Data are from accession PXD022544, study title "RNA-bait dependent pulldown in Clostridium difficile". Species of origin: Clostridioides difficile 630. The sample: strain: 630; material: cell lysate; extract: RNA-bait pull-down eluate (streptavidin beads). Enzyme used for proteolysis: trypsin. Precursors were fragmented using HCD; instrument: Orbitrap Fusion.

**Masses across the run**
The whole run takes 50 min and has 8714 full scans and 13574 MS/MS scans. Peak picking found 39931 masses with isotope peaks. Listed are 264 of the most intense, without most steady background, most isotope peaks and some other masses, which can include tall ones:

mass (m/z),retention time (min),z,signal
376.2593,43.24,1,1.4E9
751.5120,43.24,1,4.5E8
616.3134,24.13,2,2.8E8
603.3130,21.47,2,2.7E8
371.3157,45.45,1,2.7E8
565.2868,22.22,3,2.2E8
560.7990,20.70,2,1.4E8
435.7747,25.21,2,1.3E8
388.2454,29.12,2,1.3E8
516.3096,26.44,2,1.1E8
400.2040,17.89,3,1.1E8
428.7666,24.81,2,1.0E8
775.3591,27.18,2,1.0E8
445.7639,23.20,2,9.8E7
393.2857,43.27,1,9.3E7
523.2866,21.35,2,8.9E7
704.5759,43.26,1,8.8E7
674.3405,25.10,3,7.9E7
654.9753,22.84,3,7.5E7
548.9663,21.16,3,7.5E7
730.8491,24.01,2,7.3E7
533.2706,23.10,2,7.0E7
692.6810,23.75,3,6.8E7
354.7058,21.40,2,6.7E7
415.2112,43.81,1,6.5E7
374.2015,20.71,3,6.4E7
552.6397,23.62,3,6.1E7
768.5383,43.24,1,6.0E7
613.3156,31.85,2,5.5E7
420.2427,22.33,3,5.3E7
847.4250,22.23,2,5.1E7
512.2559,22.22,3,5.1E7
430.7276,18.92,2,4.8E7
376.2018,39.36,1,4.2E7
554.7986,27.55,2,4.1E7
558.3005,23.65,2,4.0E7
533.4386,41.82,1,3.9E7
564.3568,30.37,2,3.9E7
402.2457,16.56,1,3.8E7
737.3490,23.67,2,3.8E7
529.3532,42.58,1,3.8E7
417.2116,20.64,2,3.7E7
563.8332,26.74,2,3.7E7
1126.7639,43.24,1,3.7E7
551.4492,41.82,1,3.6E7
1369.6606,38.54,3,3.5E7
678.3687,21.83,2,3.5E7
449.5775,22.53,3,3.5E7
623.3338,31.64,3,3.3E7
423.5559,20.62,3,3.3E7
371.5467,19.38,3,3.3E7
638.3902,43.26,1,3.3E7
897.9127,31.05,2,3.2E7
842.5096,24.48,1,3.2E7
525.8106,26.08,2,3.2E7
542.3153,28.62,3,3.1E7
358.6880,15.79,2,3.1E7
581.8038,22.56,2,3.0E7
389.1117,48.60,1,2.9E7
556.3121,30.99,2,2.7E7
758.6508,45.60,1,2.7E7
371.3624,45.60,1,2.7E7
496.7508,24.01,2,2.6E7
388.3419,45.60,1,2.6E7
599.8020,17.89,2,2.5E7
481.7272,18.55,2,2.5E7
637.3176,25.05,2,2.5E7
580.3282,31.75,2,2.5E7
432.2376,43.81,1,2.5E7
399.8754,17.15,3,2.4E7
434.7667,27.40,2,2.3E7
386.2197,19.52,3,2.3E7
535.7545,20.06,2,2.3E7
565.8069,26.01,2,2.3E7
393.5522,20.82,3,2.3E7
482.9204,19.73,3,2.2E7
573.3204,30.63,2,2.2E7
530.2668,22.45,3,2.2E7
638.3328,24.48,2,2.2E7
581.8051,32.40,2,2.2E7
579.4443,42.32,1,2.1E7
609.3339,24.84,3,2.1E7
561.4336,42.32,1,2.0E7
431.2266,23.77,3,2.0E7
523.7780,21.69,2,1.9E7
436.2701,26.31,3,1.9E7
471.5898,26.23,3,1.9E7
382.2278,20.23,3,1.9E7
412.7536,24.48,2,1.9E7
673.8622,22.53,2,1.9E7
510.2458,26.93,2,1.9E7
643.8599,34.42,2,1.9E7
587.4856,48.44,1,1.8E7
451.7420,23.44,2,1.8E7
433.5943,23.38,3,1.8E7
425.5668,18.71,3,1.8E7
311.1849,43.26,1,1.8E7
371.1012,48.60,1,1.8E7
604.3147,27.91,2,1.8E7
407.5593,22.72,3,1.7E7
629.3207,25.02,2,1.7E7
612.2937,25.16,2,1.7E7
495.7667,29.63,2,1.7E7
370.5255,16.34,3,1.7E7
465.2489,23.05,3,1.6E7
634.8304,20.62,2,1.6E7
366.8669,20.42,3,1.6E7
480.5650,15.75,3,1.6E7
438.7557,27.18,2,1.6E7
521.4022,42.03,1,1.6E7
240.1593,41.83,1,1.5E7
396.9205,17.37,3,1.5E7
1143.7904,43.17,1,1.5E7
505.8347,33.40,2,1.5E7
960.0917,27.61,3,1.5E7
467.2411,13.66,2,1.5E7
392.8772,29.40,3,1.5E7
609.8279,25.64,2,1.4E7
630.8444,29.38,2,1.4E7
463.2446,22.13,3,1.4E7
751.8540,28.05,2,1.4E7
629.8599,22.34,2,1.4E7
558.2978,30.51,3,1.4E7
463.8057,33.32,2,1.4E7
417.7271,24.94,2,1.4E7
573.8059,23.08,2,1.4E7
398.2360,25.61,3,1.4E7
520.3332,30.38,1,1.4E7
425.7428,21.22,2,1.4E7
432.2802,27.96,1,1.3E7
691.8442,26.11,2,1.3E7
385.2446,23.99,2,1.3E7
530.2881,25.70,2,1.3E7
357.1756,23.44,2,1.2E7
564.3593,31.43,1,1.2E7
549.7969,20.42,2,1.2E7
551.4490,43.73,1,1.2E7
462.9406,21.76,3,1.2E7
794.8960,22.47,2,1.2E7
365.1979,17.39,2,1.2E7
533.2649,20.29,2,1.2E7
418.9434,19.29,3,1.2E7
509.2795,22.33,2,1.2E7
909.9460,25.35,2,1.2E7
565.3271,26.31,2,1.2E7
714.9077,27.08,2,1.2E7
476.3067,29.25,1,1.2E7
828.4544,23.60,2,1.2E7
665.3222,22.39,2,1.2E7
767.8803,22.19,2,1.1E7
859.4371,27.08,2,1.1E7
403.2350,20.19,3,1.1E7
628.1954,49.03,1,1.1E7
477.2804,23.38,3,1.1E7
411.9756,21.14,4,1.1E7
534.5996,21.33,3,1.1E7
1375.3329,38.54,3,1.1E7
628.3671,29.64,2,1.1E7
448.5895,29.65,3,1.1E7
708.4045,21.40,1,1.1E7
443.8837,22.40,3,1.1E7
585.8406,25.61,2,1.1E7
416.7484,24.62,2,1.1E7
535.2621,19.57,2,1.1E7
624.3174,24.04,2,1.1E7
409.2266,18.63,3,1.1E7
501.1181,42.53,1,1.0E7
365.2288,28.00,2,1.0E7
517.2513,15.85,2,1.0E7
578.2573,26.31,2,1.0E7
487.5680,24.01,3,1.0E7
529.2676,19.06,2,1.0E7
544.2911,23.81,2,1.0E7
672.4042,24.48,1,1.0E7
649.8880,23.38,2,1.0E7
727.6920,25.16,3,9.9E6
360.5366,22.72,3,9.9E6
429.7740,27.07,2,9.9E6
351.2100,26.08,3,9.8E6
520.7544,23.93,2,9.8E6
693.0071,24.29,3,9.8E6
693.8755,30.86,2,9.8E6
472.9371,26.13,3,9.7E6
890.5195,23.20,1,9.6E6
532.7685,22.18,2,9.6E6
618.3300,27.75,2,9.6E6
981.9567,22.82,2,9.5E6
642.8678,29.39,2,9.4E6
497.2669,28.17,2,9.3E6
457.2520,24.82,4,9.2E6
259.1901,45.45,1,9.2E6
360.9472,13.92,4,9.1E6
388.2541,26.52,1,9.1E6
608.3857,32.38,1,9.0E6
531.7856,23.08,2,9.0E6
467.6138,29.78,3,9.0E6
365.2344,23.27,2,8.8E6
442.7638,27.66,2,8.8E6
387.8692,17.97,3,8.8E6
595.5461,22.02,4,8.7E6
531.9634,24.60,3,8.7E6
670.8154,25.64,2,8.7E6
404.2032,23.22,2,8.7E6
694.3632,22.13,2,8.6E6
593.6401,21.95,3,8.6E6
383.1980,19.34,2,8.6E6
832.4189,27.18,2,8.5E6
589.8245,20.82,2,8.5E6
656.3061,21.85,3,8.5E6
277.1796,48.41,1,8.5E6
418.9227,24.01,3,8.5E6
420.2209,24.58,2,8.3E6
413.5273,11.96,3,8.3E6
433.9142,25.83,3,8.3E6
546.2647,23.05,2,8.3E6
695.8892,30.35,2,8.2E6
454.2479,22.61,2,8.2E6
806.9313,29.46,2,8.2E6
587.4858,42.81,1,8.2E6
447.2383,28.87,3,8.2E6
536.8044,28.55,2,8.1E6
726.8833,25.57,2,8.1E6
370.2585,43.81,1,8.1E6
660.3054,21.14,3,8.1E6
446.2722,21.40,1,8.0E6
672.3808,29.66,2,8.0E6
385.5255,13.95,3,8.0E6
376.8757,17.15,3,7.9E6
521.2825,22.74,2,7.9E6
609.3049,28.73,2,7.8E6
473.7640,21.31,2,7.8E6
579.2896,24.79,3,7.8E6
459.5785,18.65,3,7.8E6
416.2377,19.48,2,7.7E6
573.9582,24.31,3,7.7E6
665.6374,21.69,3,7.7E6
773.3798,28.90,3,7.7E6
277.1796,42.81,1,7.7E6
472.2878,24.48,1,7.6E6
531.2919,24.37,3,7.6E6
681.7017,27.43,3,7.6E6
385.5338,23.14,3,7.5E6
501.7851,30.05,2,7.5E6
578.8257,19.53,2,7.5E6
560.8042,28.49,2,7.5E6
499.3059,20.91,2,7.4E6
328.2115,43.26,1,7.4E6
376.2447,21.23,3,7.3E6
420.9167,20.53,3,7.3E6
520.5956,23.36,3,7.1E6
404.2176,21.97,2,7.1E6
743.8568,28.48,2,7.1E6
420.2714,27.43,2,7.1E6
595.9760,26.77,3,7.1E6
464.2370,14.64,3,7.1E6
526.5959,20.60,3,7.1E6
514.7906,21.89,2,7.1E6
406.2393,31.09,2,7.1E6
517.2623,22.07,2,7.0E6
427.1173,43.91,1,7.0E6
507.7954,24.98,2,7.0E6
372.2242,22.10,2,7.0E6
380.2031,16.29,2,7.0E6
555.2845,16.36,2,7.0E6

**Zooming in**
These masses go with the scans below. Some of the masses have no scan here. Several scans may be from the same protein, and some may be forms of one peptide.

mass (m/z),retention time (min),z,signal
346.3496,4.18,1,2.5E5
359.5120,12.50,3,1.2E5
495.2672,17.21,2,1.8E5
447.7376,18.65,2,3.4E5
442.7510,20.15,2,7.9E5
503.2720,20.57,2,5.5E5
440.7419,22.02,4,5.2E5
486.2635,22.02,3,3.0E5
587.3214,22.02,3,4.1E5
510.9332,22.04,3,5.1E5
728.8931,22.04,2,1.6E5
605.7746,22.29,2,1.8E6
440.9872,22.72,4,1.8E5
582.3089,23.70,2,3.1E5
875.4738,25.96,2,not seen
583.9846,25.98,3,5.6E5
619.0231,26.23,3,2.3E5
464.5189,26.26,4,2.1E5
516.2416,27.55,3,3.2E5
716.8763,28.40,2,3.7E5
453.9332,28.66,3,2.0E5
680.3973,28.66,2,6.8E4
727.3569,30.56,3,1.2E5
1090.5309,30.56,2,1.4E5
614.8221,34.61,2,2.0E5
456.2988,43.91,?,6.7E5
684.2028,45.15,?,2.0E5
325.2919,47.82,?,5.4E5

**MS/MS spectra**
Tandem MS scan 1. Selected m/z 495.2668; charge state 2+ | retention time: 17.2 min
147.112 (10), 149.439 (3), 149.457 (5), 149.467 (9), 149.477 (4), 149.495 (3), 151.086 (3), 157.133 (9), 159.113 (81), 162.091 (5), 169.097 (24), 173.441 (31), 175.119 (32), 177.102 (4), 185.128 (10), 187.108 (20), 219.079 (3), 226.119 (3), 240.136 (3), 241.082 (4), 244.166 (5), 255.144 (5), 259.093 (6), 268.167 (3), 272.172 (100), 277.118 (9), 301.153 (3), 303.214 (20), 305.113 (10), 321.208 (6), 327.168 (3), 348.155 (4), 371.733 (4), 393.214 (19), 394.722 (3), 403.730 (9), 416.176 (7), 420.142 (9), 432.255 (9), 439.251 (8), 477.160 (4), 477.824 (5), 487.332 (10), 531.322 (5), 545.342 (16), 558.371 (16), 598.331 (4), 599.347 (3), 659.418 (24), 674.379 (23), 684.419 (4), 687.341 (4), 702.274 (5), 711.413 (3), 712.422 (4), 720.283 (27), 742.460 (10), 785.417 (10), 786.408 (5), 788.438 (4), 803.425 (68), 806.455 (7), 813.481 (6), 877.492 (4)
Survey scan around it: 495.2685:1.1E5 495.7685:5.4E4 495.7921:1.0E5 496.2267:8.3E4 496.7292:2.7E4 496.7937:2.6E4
Peaks accounted for: 175.119: y1 +R, 303.214: y2 +K, 432.255: y3 +E, 545.342: y4 +I, 674.379: y5 +E, 803.425: y6 +E, 187.108: b2 +SV, 785.417: y6-H2O, 393.214: y6-H2O++, 169.097: b2-H2O, 159.113: a2, 241.082: internal EE-H2O, 259.093: internal EE
Top candidate: SVEEIEKR
Match confidence: confident, 99%
Other contenders: none
Protein: Quaternary amine transport ATP-binding protein (opuCA, Q18A90)
Probably mixed in: LAM[+15.9949]TAAIRK (2+, m/z 495.79): 147.112: y1, 185.128: b2, 487.332: y4, 558.371: y5, 659.418: y6, 806.455: y7, 877.492: y8

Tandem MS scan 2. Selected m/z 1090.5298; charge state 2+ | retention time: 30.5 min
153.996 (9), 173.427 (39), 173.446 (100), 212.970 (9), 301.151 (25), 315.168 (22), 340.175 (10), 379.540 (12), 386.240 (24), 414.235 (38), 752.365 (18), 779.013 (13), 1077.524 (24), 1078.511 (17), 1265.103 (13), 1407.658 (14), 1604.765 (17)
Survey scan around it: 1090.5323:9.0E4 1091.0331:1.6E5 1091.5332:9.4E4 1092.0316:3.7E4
Peaks accounted for: 752.365: y6, 1077.524: y9 +PLD, 1407.658: y13, 301.151: b3 +VSN, 414.235: b4 +L, 386.240: a4, 315.168: internal SNL
Top candidate: VSNLVLM[+15.9949]GSGEPLDNFENTK
Match confidence: fairly confident, 90%
Other contenders: none
Protein: Probable dual-specificity RNA methyltransferase RlmN (rlmN, Q182S0)

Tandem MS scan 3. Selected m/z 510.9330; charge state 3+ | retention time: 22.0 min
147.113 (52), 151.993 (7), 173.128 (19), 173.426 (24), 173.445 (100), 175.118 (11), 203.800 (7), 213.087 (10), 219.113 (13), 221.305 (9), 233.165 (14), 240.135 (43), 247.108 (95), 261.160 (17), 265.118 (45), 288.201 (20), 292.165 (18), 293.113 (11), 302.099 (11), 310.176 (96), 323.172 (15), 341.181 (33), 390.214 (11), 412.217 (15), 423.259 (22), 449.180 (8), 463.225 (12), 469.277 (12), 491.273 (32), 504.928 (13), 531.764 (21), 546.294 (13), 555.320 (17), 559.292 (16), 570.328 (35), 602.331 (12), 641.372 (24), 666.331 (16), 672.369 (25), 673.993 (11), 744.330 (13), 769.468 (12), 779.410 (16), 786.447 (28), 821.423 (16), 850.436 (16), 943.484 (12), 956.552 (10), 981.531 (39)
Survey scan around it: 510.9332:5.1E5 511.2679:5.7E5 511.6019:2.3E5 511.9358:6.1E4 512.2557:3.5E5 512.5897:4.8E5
Peaks accounted for: 147.113: y1 +K, 310.176: y2 +Y, 423.259: y3 +I, 570.328: y4 +F, 641.372: y5 +A, 769.468: y6 +K, 981.531: y8 +PD, 491.273: y8++, 555.320: y9++ +K, 293.113: b2 +EY, 292.165: y2-H2O, 265.118: a2, 504.928: prec-H2O+++, 341.181: internal KPD, 412.217: internal PDKA, 469.277: internal KPDK, 672.369: internal PDKAFI
Top candidate: EYEKPDKAFIYK
Match confidence: confident, 99%
Other contenders: none
Protein: Probable dual-specificity RNA methyltransferase RlmN (rlmN, Q182S0)

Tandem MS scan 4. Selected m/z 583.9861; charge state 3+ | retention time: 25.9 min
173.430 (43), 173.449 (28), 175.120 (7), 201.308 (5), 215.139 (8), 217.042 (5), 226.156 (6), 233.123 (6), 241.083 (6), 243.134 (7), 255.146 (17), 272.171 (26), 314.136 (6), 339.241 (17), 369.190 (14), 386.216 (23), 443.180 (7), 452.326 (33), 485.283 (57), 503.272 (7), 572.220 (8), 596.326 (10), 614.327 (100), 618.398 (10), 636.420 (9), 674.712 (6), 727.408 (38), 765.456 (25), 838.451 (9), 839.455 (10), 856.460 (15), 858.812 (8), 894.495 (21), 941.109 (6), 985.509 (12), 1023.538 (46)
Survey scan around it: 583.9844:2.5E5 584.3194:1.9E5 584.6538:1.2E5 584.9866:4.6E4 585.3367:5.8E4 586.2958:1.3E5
Peaks accounted for: 175.120: y1 +R, 272.171: y2 +P, 386.216: y3 +N, 485.283: y4 +V, 614.327: y5 +E, 727.408: y6 +I, 856.460: y7 +E, 985.509: y8 +E, 226.156: b2 +KP, 339.241: b3 +I, 452.326: b4 +L, 636.420: b6 +PS, 765.456: b7 +E, 894.495: b8 +E, 1023.538: b9 +E, 255.146: y2-NH3, 369.190: y3-NH3, 596.326: y5-H2O, 838.451: y7-H2O, 618.398: b6-H2O, 503.272: b9-H2O++, 215.139: internal EI-CO, 243.134: internal EI, 314.136: internal PSE, 443.180: internal PSEE, 572.220: internal PSEEE
Top candidate: KPILPSEEEIEVNPR
Match confidence: confident, 99%
Other contenders: none
Protein: Ribosomal RNA small subunit methyltransferase H (rsmH, Q182Z2)

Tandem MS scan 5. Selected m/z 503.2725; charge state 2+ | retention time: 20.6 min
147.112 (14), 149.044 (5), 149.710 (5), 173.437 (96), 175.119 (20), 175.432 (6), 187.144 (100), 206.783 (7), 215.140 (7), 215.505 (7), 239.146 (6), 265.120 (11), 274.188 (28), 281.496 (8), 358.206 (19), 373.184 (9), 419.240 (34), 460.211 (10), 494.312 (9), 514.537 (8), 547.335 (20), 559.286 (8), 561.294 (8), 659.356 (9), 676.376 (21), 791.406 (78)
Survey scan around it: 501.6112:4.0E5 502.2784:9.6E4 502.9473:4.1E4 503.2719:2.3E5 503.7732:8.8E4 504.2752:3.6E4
Peaks accounted for: 175.119: y1 +R, 419.240: y3 +PF, 547.335: y4 +K, 676.376: y5 +E, 791.406: y6 +D, 215.140: b2 +TI, 659.356: y5-NH3, 187.144: a2
Top candidate: TIDEKPFR
Match confidence: fairly confident, 95%
Other contenders: none
Protein: Probable dual-specificity RNA methyltransferase RlmN (rlmN, Q182S0)

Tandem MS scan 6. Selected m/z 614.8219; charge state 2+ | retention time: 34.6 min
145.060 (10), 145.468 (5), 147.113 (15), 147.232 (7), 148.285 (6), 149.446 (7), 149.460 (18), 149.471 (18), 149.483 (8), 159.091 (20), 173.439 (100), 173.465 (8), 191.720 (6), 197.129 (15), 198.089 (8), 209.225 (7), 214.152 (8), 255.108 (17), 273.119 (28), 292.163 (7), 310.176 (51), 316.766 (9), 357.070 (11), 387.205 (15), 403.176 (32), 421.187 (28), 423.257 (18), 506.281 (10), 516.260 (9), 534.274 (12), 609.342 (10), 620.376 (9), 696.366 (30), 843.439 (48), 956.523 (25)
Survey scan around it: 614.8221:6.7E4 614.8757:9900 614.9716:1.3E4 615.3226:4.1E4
Peaks accounted for: 147.113: y1 +K, 310.176: y2 +Y, 423.257: y3 +I, 609.342: y4 +W, 696.366: y5 +S, 843.439: y6 +F, 956.523: y7 +I, 145.060: b2 +GS, 273.119: b3 +Q, 292.163: y2-H2O, 255.108: b3-H2O, 387.205: internal SWI, 403.176: internal FSW-H2O, 421.187: internal FSW, 534.274: internal IFSW, 159.091: immonium W
Top candidate: GSQIFSWIYK
Match confidence: confident, 99%
Other contenders: none
Protein: Probable dual-specificity RNA methyltransferase RlmN (rlmN, Q182S0)

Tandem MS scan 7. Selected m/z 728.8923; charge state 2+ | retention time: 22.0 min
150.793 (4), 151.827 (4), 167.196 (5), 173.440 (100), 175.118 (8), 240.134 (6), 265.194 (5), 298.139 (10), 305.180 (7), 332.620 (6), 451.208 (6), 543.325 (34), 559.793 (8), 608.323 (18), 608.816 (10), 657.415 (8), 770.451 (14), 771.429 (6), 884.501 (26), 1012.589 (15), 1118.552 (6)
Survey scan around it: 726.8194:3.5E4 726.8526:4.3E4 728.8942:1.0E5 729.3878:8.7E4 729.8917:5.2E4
Peaks accounted for: 175.118: y1 +R, 543.325: y5, 770.451: y7 +NI, 884.501: y8 +N, 1012.589: y9 +K, 298.139: b3-H2O
Top candidate: DSLEKNNIPATVR
Match confidence: fairly confident, 90%
Other contenders: none
Protein: Probable dual-specificity RNA methyltransferase RlmN (rlmN, Q182S0)

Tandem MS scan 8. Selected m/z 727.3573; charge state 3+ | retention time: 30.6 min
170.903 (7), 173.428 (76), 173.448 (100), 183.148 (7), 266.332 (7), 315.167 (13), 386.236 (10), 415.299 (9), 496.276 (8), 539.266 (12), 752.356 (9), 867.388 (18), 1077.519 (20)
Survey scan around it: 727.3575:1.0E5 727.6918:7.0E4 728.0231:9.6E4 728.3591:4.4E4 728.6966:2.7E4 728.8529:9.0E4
Peaks accounted for: 752.356: y6, 867.388: y7 +D, 1077.519: y9 +PL, 539.266: y9++, 496.276: b5-NH3, 315.167: internal SNL
Top candidate: VSNLVLM[+15.9949]GSGEPLDNFENTK
Match confidence: tentative, 60%
Other contenders: something unlisted [tentative, 40%]
Protein: Probable dual-specificity RNA methyltransferase RlmN (rlmN, Q182S0), if the peptide is right

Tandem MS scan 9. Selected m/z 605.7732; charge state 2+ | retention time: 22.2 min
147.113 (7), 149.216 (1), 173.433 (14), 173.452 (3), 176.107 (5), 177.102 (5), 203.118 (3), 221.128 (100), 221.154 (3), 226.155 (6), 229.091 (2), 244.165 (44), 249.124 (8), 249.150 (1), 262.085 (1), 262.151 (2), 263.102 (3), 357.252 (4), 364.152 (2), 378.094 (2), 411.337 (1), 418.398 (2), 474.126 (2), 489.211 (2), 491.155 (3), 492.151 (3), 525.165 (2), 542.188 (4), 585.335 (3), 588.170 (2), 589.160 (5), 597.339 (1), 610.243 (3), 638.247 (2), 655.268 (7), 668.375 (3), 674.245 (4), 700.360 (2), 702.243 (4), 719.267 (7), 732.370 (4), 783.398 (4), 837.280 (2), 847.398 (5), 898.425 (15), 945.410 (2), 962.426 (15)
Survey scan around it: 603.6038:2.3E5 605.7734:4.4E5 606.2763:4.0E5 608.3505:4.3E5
Peaks accounted for: 147.113: y1 +K, 244.165: y2 +P, 357.252: y3 +I, 585.335: y5 +NN, 732.370: y6 +M[+15.9949], 847.398: y7 +D, 962.426: y8 +D, 249.124: b2 +TF, 364.152: b3 +D, 226.155: y2-H2O, 668.375: y6-CH4SO, 783.398: y7-CH4SO, 898.425: y8-CH4SO, 837.280: b7-NH3, 221.128: a2, 229.091: internal NN, 262.085: internal M[+15.9949]N, 263.102: internal FD, 378.094: internal DDM[+15.9949], 489.211: internal M[+15.9949]NNI, 491.155: internal DM[+15.9949]NN, 525.165: internal FDDM[+15.9949]
Top candidate: TFDDM[+15.9949]NNIPK
Match confidence: confident, 99%
Other contenders: none
Protein: Probable dual-specificity RNA methyltransferase RlmN (rlmN, Q182S0)

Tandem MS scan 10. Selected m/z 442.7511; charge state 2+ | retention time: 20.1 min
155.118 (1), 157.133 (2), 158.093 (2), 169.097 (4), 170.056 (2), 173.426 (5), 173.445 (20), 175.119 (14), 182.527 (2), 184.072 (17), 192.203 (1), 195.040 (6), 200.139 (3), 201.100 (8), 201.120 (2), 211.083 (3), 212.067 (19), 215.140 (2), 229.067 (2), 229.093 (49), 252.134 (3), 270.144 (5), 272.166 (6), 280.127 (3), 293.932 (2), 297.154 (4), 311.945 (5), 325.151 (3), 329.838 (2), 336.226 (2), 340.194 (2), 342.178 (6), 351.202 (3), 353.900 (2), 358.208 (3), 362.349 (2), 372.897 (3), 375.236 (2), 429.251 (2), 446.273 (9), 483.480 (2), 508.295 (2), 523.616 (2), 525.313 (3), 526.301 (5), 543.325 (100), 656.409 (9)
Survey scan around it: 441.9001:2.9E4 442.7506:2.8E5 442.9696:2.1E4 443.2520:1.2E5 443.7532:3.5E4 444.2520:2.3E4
Peaks accounted for: 175.119: y1 +R, 375.236: y3 +TV, 446.273: y4 +A, 543.325: y5 +P, 272.166: y5++, 656.409: y6 +I, 229.093: b2 +NN, 342.178: b3 +I, 158.093: y1-NH3, 358.208: y3-NH3, 525.313: y5-H2O, 526.301: y5-NH3, 211.083: b2-H2O, 212.067: b2-NH3, 325.151: b3-NH3, 201.100: a2, 169.097: internal PA, 252.134: internal PAT-H2O, 270.144: internal PAT
Top candidate: NNIPATVR
Match confidence: confident, 99%
Other contenders: none
Protein: Probable dual-specificity RNA methyltransferase RlmN (rlmN, Q182S0)

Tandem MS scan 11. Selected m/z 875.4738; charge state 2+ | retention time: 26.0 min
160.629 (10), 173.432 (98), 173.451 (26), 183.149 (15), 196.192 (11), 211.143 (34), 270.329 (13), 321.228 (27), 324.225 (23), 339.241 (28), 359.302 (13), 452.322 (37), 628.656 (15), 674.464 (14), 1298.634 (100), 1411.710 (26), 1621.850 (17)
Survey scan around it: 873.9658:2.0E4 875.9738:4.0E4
Peaks accounted for: 1298.634: y11, 1411.710: y12 +L, 1621.850: y14 +PI, 339.241: b3 +KPI, 452.322: b4 +L, 321.228: b3-H2O, 183.149: internal PI-CO, 211.143: internal PI
Top candidate: KPILPSEEEIEVNPR
Match confidence: tentative, 60%
Other contenders: something unlisted [tentative, 40%]
Protein: Ribosomal RNA small subunit methyltransferase H (rsmH, Q182Z2), if the peptide is right

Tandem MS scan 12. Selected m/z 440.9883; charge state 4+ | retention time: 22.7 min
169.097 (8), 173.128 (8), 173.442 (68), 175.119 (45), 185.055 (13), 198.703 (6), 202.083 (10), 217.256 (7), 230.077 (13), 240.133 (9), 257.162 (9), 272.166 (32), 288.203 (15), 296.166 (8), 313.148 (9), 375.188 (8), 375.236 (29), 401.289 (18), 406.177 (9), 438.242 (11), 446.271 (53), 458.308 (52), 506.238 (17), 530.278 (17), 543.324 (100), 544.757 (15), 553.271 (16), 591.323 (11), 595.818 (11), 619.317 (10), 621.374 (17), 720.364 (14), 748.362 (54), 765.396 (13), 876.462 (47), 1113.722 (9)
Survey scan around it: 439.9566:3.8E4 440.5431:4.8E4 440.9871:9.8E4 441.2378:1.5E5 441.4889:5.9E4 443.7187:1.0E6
Against scan 10, this peptide measures about 876.44 Da heavier. Recurring here: that scan's y1, y3, y4, y5 and y5++.
Peaks accounted for: 175.119: y1 +R, 375.236: y3 +TV, 446.271: y4 +A, 543.324: y5 +P, 272.166: y5++, 506.238: b4, 619.317: b5 +L, 748.362: b6 +E, 876.462: b7 +K, 553.271: b9++ +NN[+0.9840], 257.162: y2-NH3, 544.757: b9-NH3++, 591.323: a5, 720.364: a6, 169.097: internal PA, 202.083: internal NN[+0.9840]-CO, 230.077: internal NN[+0.9840]
Top candidate: FRDSLEKNN[+0.9840]IPATVR
Match confidence: tentative, 50%
Other contenders: FRDSLEKN[+0.9840]NIPATVR [tentative, 40%]
Protein: Probable dual-specificity RNA methyltransferase RlmN (rlmN, Q182S0)

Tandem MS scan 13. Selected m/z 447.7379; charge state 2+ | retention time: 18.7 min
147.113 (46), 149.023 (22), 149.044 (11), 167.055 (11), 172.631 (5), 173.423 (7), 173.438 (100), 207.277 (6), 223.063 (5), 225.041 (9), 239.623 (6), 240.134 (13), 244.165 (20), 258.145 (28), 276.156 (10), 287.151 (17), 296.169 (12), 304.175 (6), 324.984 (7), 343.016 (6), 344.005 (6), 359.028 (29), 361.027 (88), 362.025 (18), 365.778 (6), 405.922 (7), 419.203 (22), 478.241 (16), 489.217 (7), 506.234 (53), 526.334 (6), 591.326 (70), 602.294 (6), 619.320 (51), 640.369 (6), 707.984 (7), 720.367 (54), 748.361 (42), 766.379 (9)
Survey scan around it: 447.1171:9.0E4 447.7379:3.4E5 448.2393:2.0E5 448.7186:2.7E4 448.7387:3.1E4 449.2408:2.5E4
Peaks accounted for: 147.113: y1 +K, 276.156: y2 +E, 304.175: b2 +FR, 419.203: b3 +D, 506.234: b4 +S, 619.320: b5 +L, 748.361: b6 +E, 258.145: y2-H2O, 287.151: b2-NH3, 602.294: b5-NH3, 478.241: a4, 591.326: a5, 720.367: a6
Top candidate: FRDSLEK
Match confidence: leaning, 80%
Other contenders: something unlisted [doubtful, 20%]
Protein: Probable dual-specificity RNA methyltransferase RlmN (rlmN, Q182S0), if the peptide is right

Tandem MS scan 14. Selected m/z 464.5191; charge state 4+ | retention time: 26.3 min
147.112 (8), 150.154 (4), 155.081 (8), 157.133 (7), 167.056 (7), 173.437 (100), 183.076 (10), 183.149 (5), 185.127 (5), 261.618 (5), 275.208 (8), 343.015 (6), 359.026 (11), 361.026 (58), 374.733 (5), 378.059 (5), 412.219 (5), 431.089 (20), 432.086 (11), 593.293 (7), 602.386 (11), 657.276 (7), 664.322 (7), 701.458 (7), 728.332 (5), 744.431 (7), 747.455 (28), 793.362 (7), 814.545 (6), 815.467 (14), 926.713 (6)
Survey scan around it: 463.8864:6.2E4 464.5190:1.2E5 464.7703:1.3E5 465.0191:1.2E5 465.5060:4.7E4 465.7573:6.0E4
Peaks accounted for: 147.112: y1 +K, 275.208: y2 +K, 602.386: y5 +DVI, 701.458: y6 +V, 814.545: y7 +L
Top candidate: ANKPIETTGELVDVIKK
Match confidence: fairly confident, 90%
Other contenders: none
Protein: Ribosomal RNA small subunit methyltransferase H (rsmH, Q182Z2)

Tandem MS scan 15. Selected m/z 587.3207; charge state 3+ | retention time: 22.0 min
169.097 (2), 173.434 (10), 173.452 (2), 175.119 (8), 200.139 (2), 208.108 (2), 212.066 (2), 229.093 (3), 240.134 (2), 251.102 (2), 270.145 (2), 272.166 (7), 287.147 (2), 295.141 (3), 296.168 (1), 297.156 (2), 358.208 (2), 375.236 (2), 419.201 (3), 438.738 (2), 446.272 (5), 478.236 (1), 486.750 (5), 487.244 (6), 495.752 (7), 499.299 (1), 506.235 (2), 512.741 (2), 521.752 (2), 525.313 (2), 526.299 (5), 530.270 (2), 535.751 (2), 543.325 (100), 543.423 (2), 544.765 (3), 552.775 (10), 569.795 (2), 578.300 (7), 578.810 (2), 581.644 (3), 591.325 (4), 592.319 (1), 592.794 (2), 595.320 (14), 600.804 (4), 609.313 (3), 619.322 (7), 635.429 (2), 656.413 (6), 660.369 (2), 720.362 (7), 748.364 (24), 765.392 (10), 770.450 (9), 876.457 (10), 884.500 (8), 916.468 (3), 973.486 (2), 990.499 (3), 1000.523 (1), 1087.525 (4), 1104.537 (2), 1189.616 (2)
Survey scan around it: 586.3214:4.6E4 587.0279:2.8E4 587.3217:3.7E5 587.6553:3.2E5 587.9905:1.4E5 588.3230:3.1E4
Relative to scan 7, the neutral mass is about 303.17 Da heavier. The peaks in common include that scan's y1, y5, y7 and y8.
Peaks accounted for: 175.119: y1 +R, 375.236: y3 +TV, 446.272: y4 +A, 543.325: y5 +P, 272.166: y5++, 656.413: y6 +I, 770.450: y7 +N, 884.500: y8 +N, 419.201: b3 +FRD, 506.235: b4 +S, 619.322: b5 +L, 748.364: b6 +E, 876.457: b7 +K, 438.738: b7++, 990.499: b8 +N, 495.752: b8++, 1104.537: b9 +N, 552.775: b9++, 609.313: b10++ +I, 358.208: y3-NH3, 525.313: y5-H2O, 526.299: y5-NH3, 287.147: b2-NH3, 973.486: b8-NH3, 486.750: b8-H2O++, 487.244: b8-NH3++, 1087.525: b9-NH3, 600.804: b10-NH3++, 591.325: a5, 720.362: a6, 581.644: prec-NH3+++, 169.097: internal PA, 229.093: internal NN, 270.145: internal PAT
Top candidate: FRDSLEKNNIPATVR
Match confidence: confident, 99%
Other contenders: none
Protein: Probable dual-specificity RNA methyltransferase RlmN (rlmN, Q182S0)

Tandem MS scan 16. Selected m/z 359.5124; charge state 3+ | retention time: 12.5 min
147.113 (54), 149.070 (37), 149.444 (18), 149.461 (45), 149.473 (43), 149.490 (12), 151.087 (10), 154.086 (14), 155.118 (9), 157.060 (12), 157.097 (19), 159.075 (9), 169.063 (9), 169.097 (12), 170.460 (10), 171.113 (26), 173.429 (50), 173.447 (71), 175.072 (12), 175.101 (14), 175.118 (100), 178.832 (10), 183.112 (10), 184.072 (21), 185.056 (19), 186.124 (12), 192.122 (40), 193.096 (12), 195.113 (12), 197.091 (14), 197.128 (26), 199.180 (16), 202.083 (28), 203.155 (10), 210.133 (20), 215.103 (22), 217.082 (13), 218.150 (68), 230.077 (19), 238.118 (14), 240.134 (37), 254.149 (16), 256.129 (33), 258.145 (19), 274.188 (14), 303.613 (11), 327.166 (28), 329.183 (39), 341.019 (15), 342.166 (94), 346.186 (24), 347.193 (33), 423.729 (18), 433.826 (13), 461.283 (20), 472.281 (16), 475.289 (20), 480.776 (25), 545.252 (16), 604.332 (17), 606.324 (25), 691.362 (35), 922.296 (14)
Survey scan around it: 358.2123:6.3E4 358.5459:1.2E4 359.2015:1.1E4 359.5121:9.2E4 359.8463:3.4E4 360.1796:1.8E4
Peaks accounted for: 147.113: y1 +K, 218.150: y2 +A, 347.193: y3 +E, 475.289: y4 +K, 604.332: y5 +E, 691.362: y6 +S, 346.186: y6++, 157.097: b2 +GV, 329.183: y3-H2O
Top candidate: GVNDSEKEAK
Match confidence: confident, 99%
Other contenders: none
Protein: Probable dual-specificity RNA methyltransferase RlmN (rlmN, Q182S0)

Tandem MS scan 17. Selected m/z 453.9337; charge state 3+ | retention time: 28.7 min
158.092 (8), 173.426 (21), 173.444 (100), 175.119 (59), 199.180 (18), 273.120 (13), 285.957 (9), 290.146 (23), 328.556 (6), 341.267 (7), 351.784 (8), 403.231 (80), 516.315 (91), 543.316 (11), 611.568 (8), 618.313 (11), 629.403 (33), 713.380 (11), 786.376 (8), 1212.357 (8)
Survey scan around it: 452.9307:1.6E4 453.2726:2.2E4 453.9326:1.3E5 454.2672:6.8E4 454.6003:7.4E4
Peaks accounted for: 175.119: y1 +R, 290.146: y2 +D, 403.231: y3 +I, 516.315: y4 +I, 629.403: y5 +L, 618.313: b6, 158.092: y1-NH3, 273.120: y2-NH3, 713.380: b7-H2O
Top candidate: TSKVDSLLIIDR
Match confidence: confident, 99%
Other contenders: none
Protein: Quaternary amine transport ATP-binding protein (opuCA, Q18A90)

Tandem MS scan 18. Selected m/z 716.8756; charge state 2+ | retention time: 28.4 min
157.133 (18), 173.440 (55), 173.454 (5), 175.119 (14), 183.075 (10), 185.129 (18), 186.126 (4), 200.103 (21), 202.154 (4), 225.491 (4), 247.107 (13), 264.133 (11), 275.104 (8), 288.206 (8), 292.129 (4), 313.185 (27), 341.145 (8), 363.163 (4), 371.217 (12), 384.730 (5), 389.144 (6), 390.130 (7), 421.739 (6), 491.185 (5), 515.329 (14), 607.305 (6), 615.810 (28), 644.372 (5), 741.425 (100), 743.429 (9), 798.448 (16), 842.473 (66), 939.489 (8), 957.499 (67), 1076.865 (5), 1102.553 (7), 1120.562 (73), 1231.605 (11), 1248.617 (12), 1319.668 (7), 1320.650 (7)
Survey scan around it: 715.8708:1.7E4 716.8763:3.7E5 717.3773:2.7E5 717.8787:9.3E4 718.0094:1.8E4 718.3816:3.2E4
Peaks accounted for: 175.119: y1 +R, 288.206: y2 +L, 515.329: y4 +NI, 644.372: y5 +E, 741.425: y6 +P, 371.217: y6++, 842.473: y7 +T, 421.739: y7++, 957.499: y8 +D, 1120.562: y9 +Y, 1248.617: y10 +Q, 1319.668: y11 +A, 185.129: b2 +IA, 313.185: b3 +Q, 939.489: y8-H2O, 1102.553: y9-H2O, 1231.605: y10-NH3, 615.810: y10-H2O++, 157.133: a2, 200.103: internal AQ, 264.133: internal QY-CO, 292.129: internal QY, 341.145: internal PEN, 363.163: internal AQY
Top candidate: IAQYDTPENILR
Match confidence: confident, 99%
Other contenders: none
Protein: Quaternary amine transport ATP-binding protein (opuCA, Q18A90)

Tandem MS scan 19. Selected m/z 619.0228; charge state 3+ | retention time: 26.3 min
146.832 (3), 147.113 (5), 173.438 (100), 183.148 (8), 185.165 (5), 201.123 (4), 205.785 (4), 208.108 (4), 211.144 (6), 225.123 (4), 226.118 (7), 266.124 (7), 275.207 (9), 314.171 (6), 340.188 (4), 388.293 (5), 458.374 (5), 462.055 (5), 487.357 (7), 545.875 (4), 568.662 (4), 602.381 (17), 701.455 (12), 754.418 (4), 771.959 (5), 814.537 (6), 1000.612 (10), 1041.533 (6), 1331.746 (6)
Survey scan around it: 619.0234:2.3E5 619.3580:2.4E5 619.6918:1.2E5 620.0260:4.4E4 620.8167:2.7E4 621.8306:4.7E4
Same neutral mass as scan 14, in a different charge state and at about the same time. Shared peaks include that scan's y1, y2, y5, y6 and y7.
Peaks accounted for: 147.113: y1 +K, 275.207: y2 +K, 388.293: y3 +I, 487.357: y4 +V, 602.381: y5 +D, 701.455: y6 +V, 814.537: y7 +L, 1000.612: y9 +GE, 1331.746: y12 +ETT, 754.418: b7, 1041.533: b10 +TGE, 314.171: internal VDV, 340.188: internal PIE
Top candidate: ANKPIETTGELVDVIKK
Match confidence: confident, 99%
Other contenders: none
Protein: Ribosomal RNA small subunit methyltransferase H (rsmH, Q182Z2)

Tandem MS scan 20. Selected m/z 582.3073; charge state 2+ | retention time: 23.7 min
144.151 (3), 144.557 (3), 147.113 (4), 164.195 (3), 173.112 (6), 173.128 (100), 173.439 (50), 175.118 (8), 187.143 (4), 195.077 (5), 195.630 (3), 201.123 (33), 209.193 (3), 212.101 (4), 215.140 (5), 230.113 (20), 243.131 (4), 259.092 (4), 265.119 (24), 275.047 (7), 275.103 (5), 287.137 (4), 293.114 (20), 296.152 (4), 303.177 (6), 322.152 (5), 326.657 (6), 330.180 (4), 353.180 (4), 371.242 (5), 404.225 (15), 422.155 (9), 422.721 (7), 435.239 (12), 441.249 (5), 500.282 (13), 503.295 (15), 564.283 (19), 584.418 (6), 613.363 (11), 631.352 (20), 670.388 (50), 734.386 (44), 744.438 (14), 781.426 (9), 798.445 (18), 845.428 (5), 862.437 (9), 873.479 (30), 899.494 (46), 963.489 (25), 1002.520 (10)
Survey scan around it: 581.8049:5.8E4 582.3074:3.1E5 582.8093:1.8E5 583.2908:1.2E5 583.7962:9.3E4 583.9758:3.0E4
Peaks accounted for: 175.118: y1 +R, 322.152: y2 +M[+15.9949], 435.239: y3 +I, 564.283: y4 +E, 734.386: y6 +GI, 862.437: y7 +Q, 963.489: y8 +T, 201.123: b2 +TV, 371.242: y3-CH4SO, 500.282: y4-CH4SO, 613.363: y5-CH4SO, 330.180: y5-H2O++, 670.388: y6-CH4SO, 798.445: y7-CH4SO, 845.428: y7-NH3, 422.721: y7-H2O++, 899.494: y8-CH4SO, 173.128: a2, 287.137: internal TQG
Top candidate: TVTQGIEIM[+15.9949]R
Match confidence: confident, 99%
Other contenders: none
Protein: Quaternary amine transport ATP-binding protein (opuCA, Q18A90)

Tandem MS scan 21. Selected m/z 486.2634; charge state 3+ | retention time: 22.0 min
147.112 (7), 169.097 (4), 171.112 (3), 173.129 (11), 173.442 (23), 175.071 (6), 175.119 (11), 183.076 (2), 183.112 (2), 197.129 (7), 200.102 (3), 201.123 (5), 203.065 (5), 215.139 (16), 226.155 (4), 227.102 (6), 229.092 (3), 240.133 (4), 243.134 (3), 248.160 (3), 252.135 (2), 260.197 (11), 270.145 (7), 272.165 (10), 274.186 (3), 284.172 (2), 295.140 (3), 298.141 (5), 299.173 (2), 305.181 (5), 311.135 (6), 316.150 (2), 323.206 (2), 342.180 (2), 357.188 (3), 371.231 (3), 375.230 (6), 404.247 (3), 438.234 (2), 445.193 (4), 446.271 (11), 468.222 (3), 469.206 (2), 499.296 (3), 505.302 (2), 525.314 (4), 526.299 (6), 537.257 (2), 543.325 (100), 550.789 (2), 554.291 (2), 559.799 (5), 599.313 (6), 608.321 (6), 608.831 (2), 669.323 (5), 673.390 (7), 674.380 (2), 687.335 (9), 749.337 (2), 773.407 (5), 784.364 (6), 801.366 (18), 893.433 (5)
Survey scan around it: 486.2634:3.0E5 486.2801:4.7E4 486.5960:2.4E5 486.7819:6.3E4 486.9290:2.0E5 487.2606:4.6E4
Relative to scan 15, this peptide measures about 303.17 Da lighter. The peaks in common include scan 15's y1, y3, y4, y5 and y5++. Moved by the same mass: that scan's b4 to 203.065 (b2 here), b5 to 316.150 (b3 here), b6 to 445.193 (b4 here), b8 to 687.335 (b6 here), b9 to 801.366 (b7 here).
Peaks accounted for: 175.119: y1 +R, 274.186: y2 +V, 375.230: y3 +T, 446.271: y4 +A, 543.325: y5 +P, 272.165: y5++, 203.065: b2 +DS, 316.150: b3 +L, 445.193: b4 +E, 687.335: b6 +KN, 801.366: b7 +N, 525.314: y5-H2O, 526.299: y5-NH3, 298.141: b3-H2O, 669.323: b6-H2O, 175.071: a2, 169.097: internal PA, 173.129: internal SL-CO, 183.112: internal SL-H2O, 201.123: internal SL, 215.139: internal LE-CO, 229.092: internal NN, 243.134: internal LE, 252.135: internal PAT-H2O, 270.145: internal PAT, 357.188: internal KNN, 371.231: internal LEK
Top candidate: DSLEKNNIPATVR
Match confidence: confident, 99%
Other contenders: none
Protein: Probable dual-specificity RNA methyltransferase RlmN (rlmN, Q182S0)

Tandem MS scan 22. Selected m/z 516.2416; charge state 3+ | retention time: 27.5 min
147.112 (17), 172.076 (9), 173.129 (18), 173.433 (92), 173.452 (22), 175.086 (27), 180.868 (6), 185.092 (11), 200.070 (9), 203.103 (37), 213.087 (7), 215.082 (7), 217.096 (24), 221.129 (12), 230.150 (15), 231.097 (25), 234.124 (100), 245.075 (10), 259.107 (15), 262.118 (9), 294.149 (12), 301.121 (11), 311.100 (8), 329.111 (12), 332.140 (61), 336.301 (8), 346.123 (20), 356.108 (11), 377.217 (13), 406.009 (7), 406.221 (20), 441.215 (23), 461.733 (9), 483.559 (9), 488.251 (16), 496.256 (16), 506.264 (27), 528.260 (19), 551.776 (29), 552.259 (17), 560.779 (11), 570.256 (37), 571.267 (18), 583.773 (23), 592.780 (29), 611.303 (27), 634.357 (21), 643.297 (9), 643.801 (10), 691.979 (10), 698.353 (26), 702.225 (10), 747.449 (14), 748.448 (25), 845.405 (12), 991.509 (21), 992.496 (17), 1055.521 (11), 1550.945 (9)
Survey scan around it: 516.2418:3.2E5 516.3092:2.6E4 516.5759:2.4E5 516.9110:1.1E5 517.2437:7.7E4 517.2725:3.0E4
Peaks accounted for: 147.112: y1 +K, 294.149: y2 +M[+15.9949], 441.215: y3 +F, 570.256: y4 +E, 698.353: y5 +K, 406.221: y6++ +L, 1055.521: y8 +DE, 528.260: y8++, 592.780: y9++ +E, 643.297: y10++ +T, 262.118: b2 +NF, 230.150: y2-CH4SO, 377.217: y3-CH4SO, 506.264: y4-CH4SO, 552.259: y4-H2O, 634.357: y5-CH4SO, 461.733: y7-H2O++, 991.509: y8-CH4SO, 496.256: y8-CH4SO++, 560.779: y9-CH4SO++, 583.773: y9-H2O++, 611.303: y10-CH4SO++, 234.124: a2, 346.123: internal TED, 643.801: y10++ isotope
Top candidate: NFTEDELKEFM[+15.9949]K
Match confidence: confident, 99%
Other contenders: none
Protein: Probable dual-specificity RNA methyltransferase RlmN (rlmN, Q182S0)

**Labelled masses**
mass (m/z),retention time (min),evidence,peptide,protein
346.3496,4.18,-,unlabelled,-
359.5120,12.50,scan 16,GVNDSEKEAK,rlmN
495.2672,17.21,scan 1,SVEEIEKR,opuCA
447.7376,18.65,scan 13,FRDSLEK (uncertain),"rlmN, if the peptide is right"
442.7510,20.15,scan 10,NNIPATVR,rlmN
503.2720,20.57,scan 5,TIDEKPFR,rlmN
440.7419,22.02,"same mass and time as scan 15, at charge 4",FRDSLEKNNIPATVR,rlmN
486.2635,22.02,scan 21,DSLEKNNIPATVR,rlmN
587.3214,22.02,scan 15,FRDSLEKNNIPATVR,rlmN
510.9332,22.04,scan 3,EYEKPDKAFIYK,rlmN
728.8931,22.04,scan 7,DSLEKNNIPATVR,rlmN
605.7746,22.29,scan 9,TFDDM[+15.9949]NNIPK,rlmN
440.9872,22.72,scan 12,FRDSLEKNN[+0.9840]IPATVR (uncertain),rlmN
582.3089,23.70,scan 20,TVTQGIEIM[+15.9949]R,opuCA
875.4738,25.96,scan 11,KPILPSEEEIEVNPR (uncertain),"rsmH, if the peptide is right"
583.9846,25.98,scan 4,KPILPSEEEIEVNPR,rsmH
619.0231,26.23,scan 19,ANKPIETTGELVDVIKK,rsmH
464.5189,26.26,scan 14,ANKPIETTGELVDVIKK,rsmH
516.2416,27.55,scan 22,NFTEDELKEFM[+15.9949]K,rlmN
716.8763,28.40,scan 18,IAQYDTPENILR,opuCA
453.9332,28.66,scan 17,TSKVDSLLIIDR,opuCA
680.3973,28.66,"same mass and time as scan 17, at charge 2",TSKVDSLLIIDR,opuCA
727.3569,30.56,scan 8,VSNLVLM[+15.9949]GSGEPLDNFENTK (uncertain),"rlmN, if the peptide is right"
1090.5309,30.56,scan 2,VSNLVLM[+15.9949]GSGEPLDNFENTK,rlmN
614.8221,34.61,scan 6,GSQIFSWIYK,rlmN
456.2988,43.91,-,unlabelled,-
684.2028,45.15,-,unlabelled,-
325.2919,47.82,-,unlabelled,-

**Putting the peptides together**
- Scans 1, 17, 18 and 20: 4 peptides of Quaternary amine transport ATP-binding protein (opuCA, Q18A90). These scans cover residues 107-114, 215-226 and 267-288 of its 378 residues.
- Scans 2, 3, 5, 6, 7, 9, 10, 12, 15, 16, 21 and 22: 10 peptides of Probable dual-specificity RNA methyltransferase RlmN (rlmN, Q182S0). These scans cover residues 10-39, 43-52, 152-171, 264-273 and 298-324 of its 343 residues. Scans 8 and 13 may belong here too.
- Scans 4, 14 and 19: 2 peptides of Ribosomal RNA small subunit methyltransferase H (rsmH, Q182Z2). These scans cover residues 173-189 and 285-299 of its 311 residues. Scan 11 may belong here too.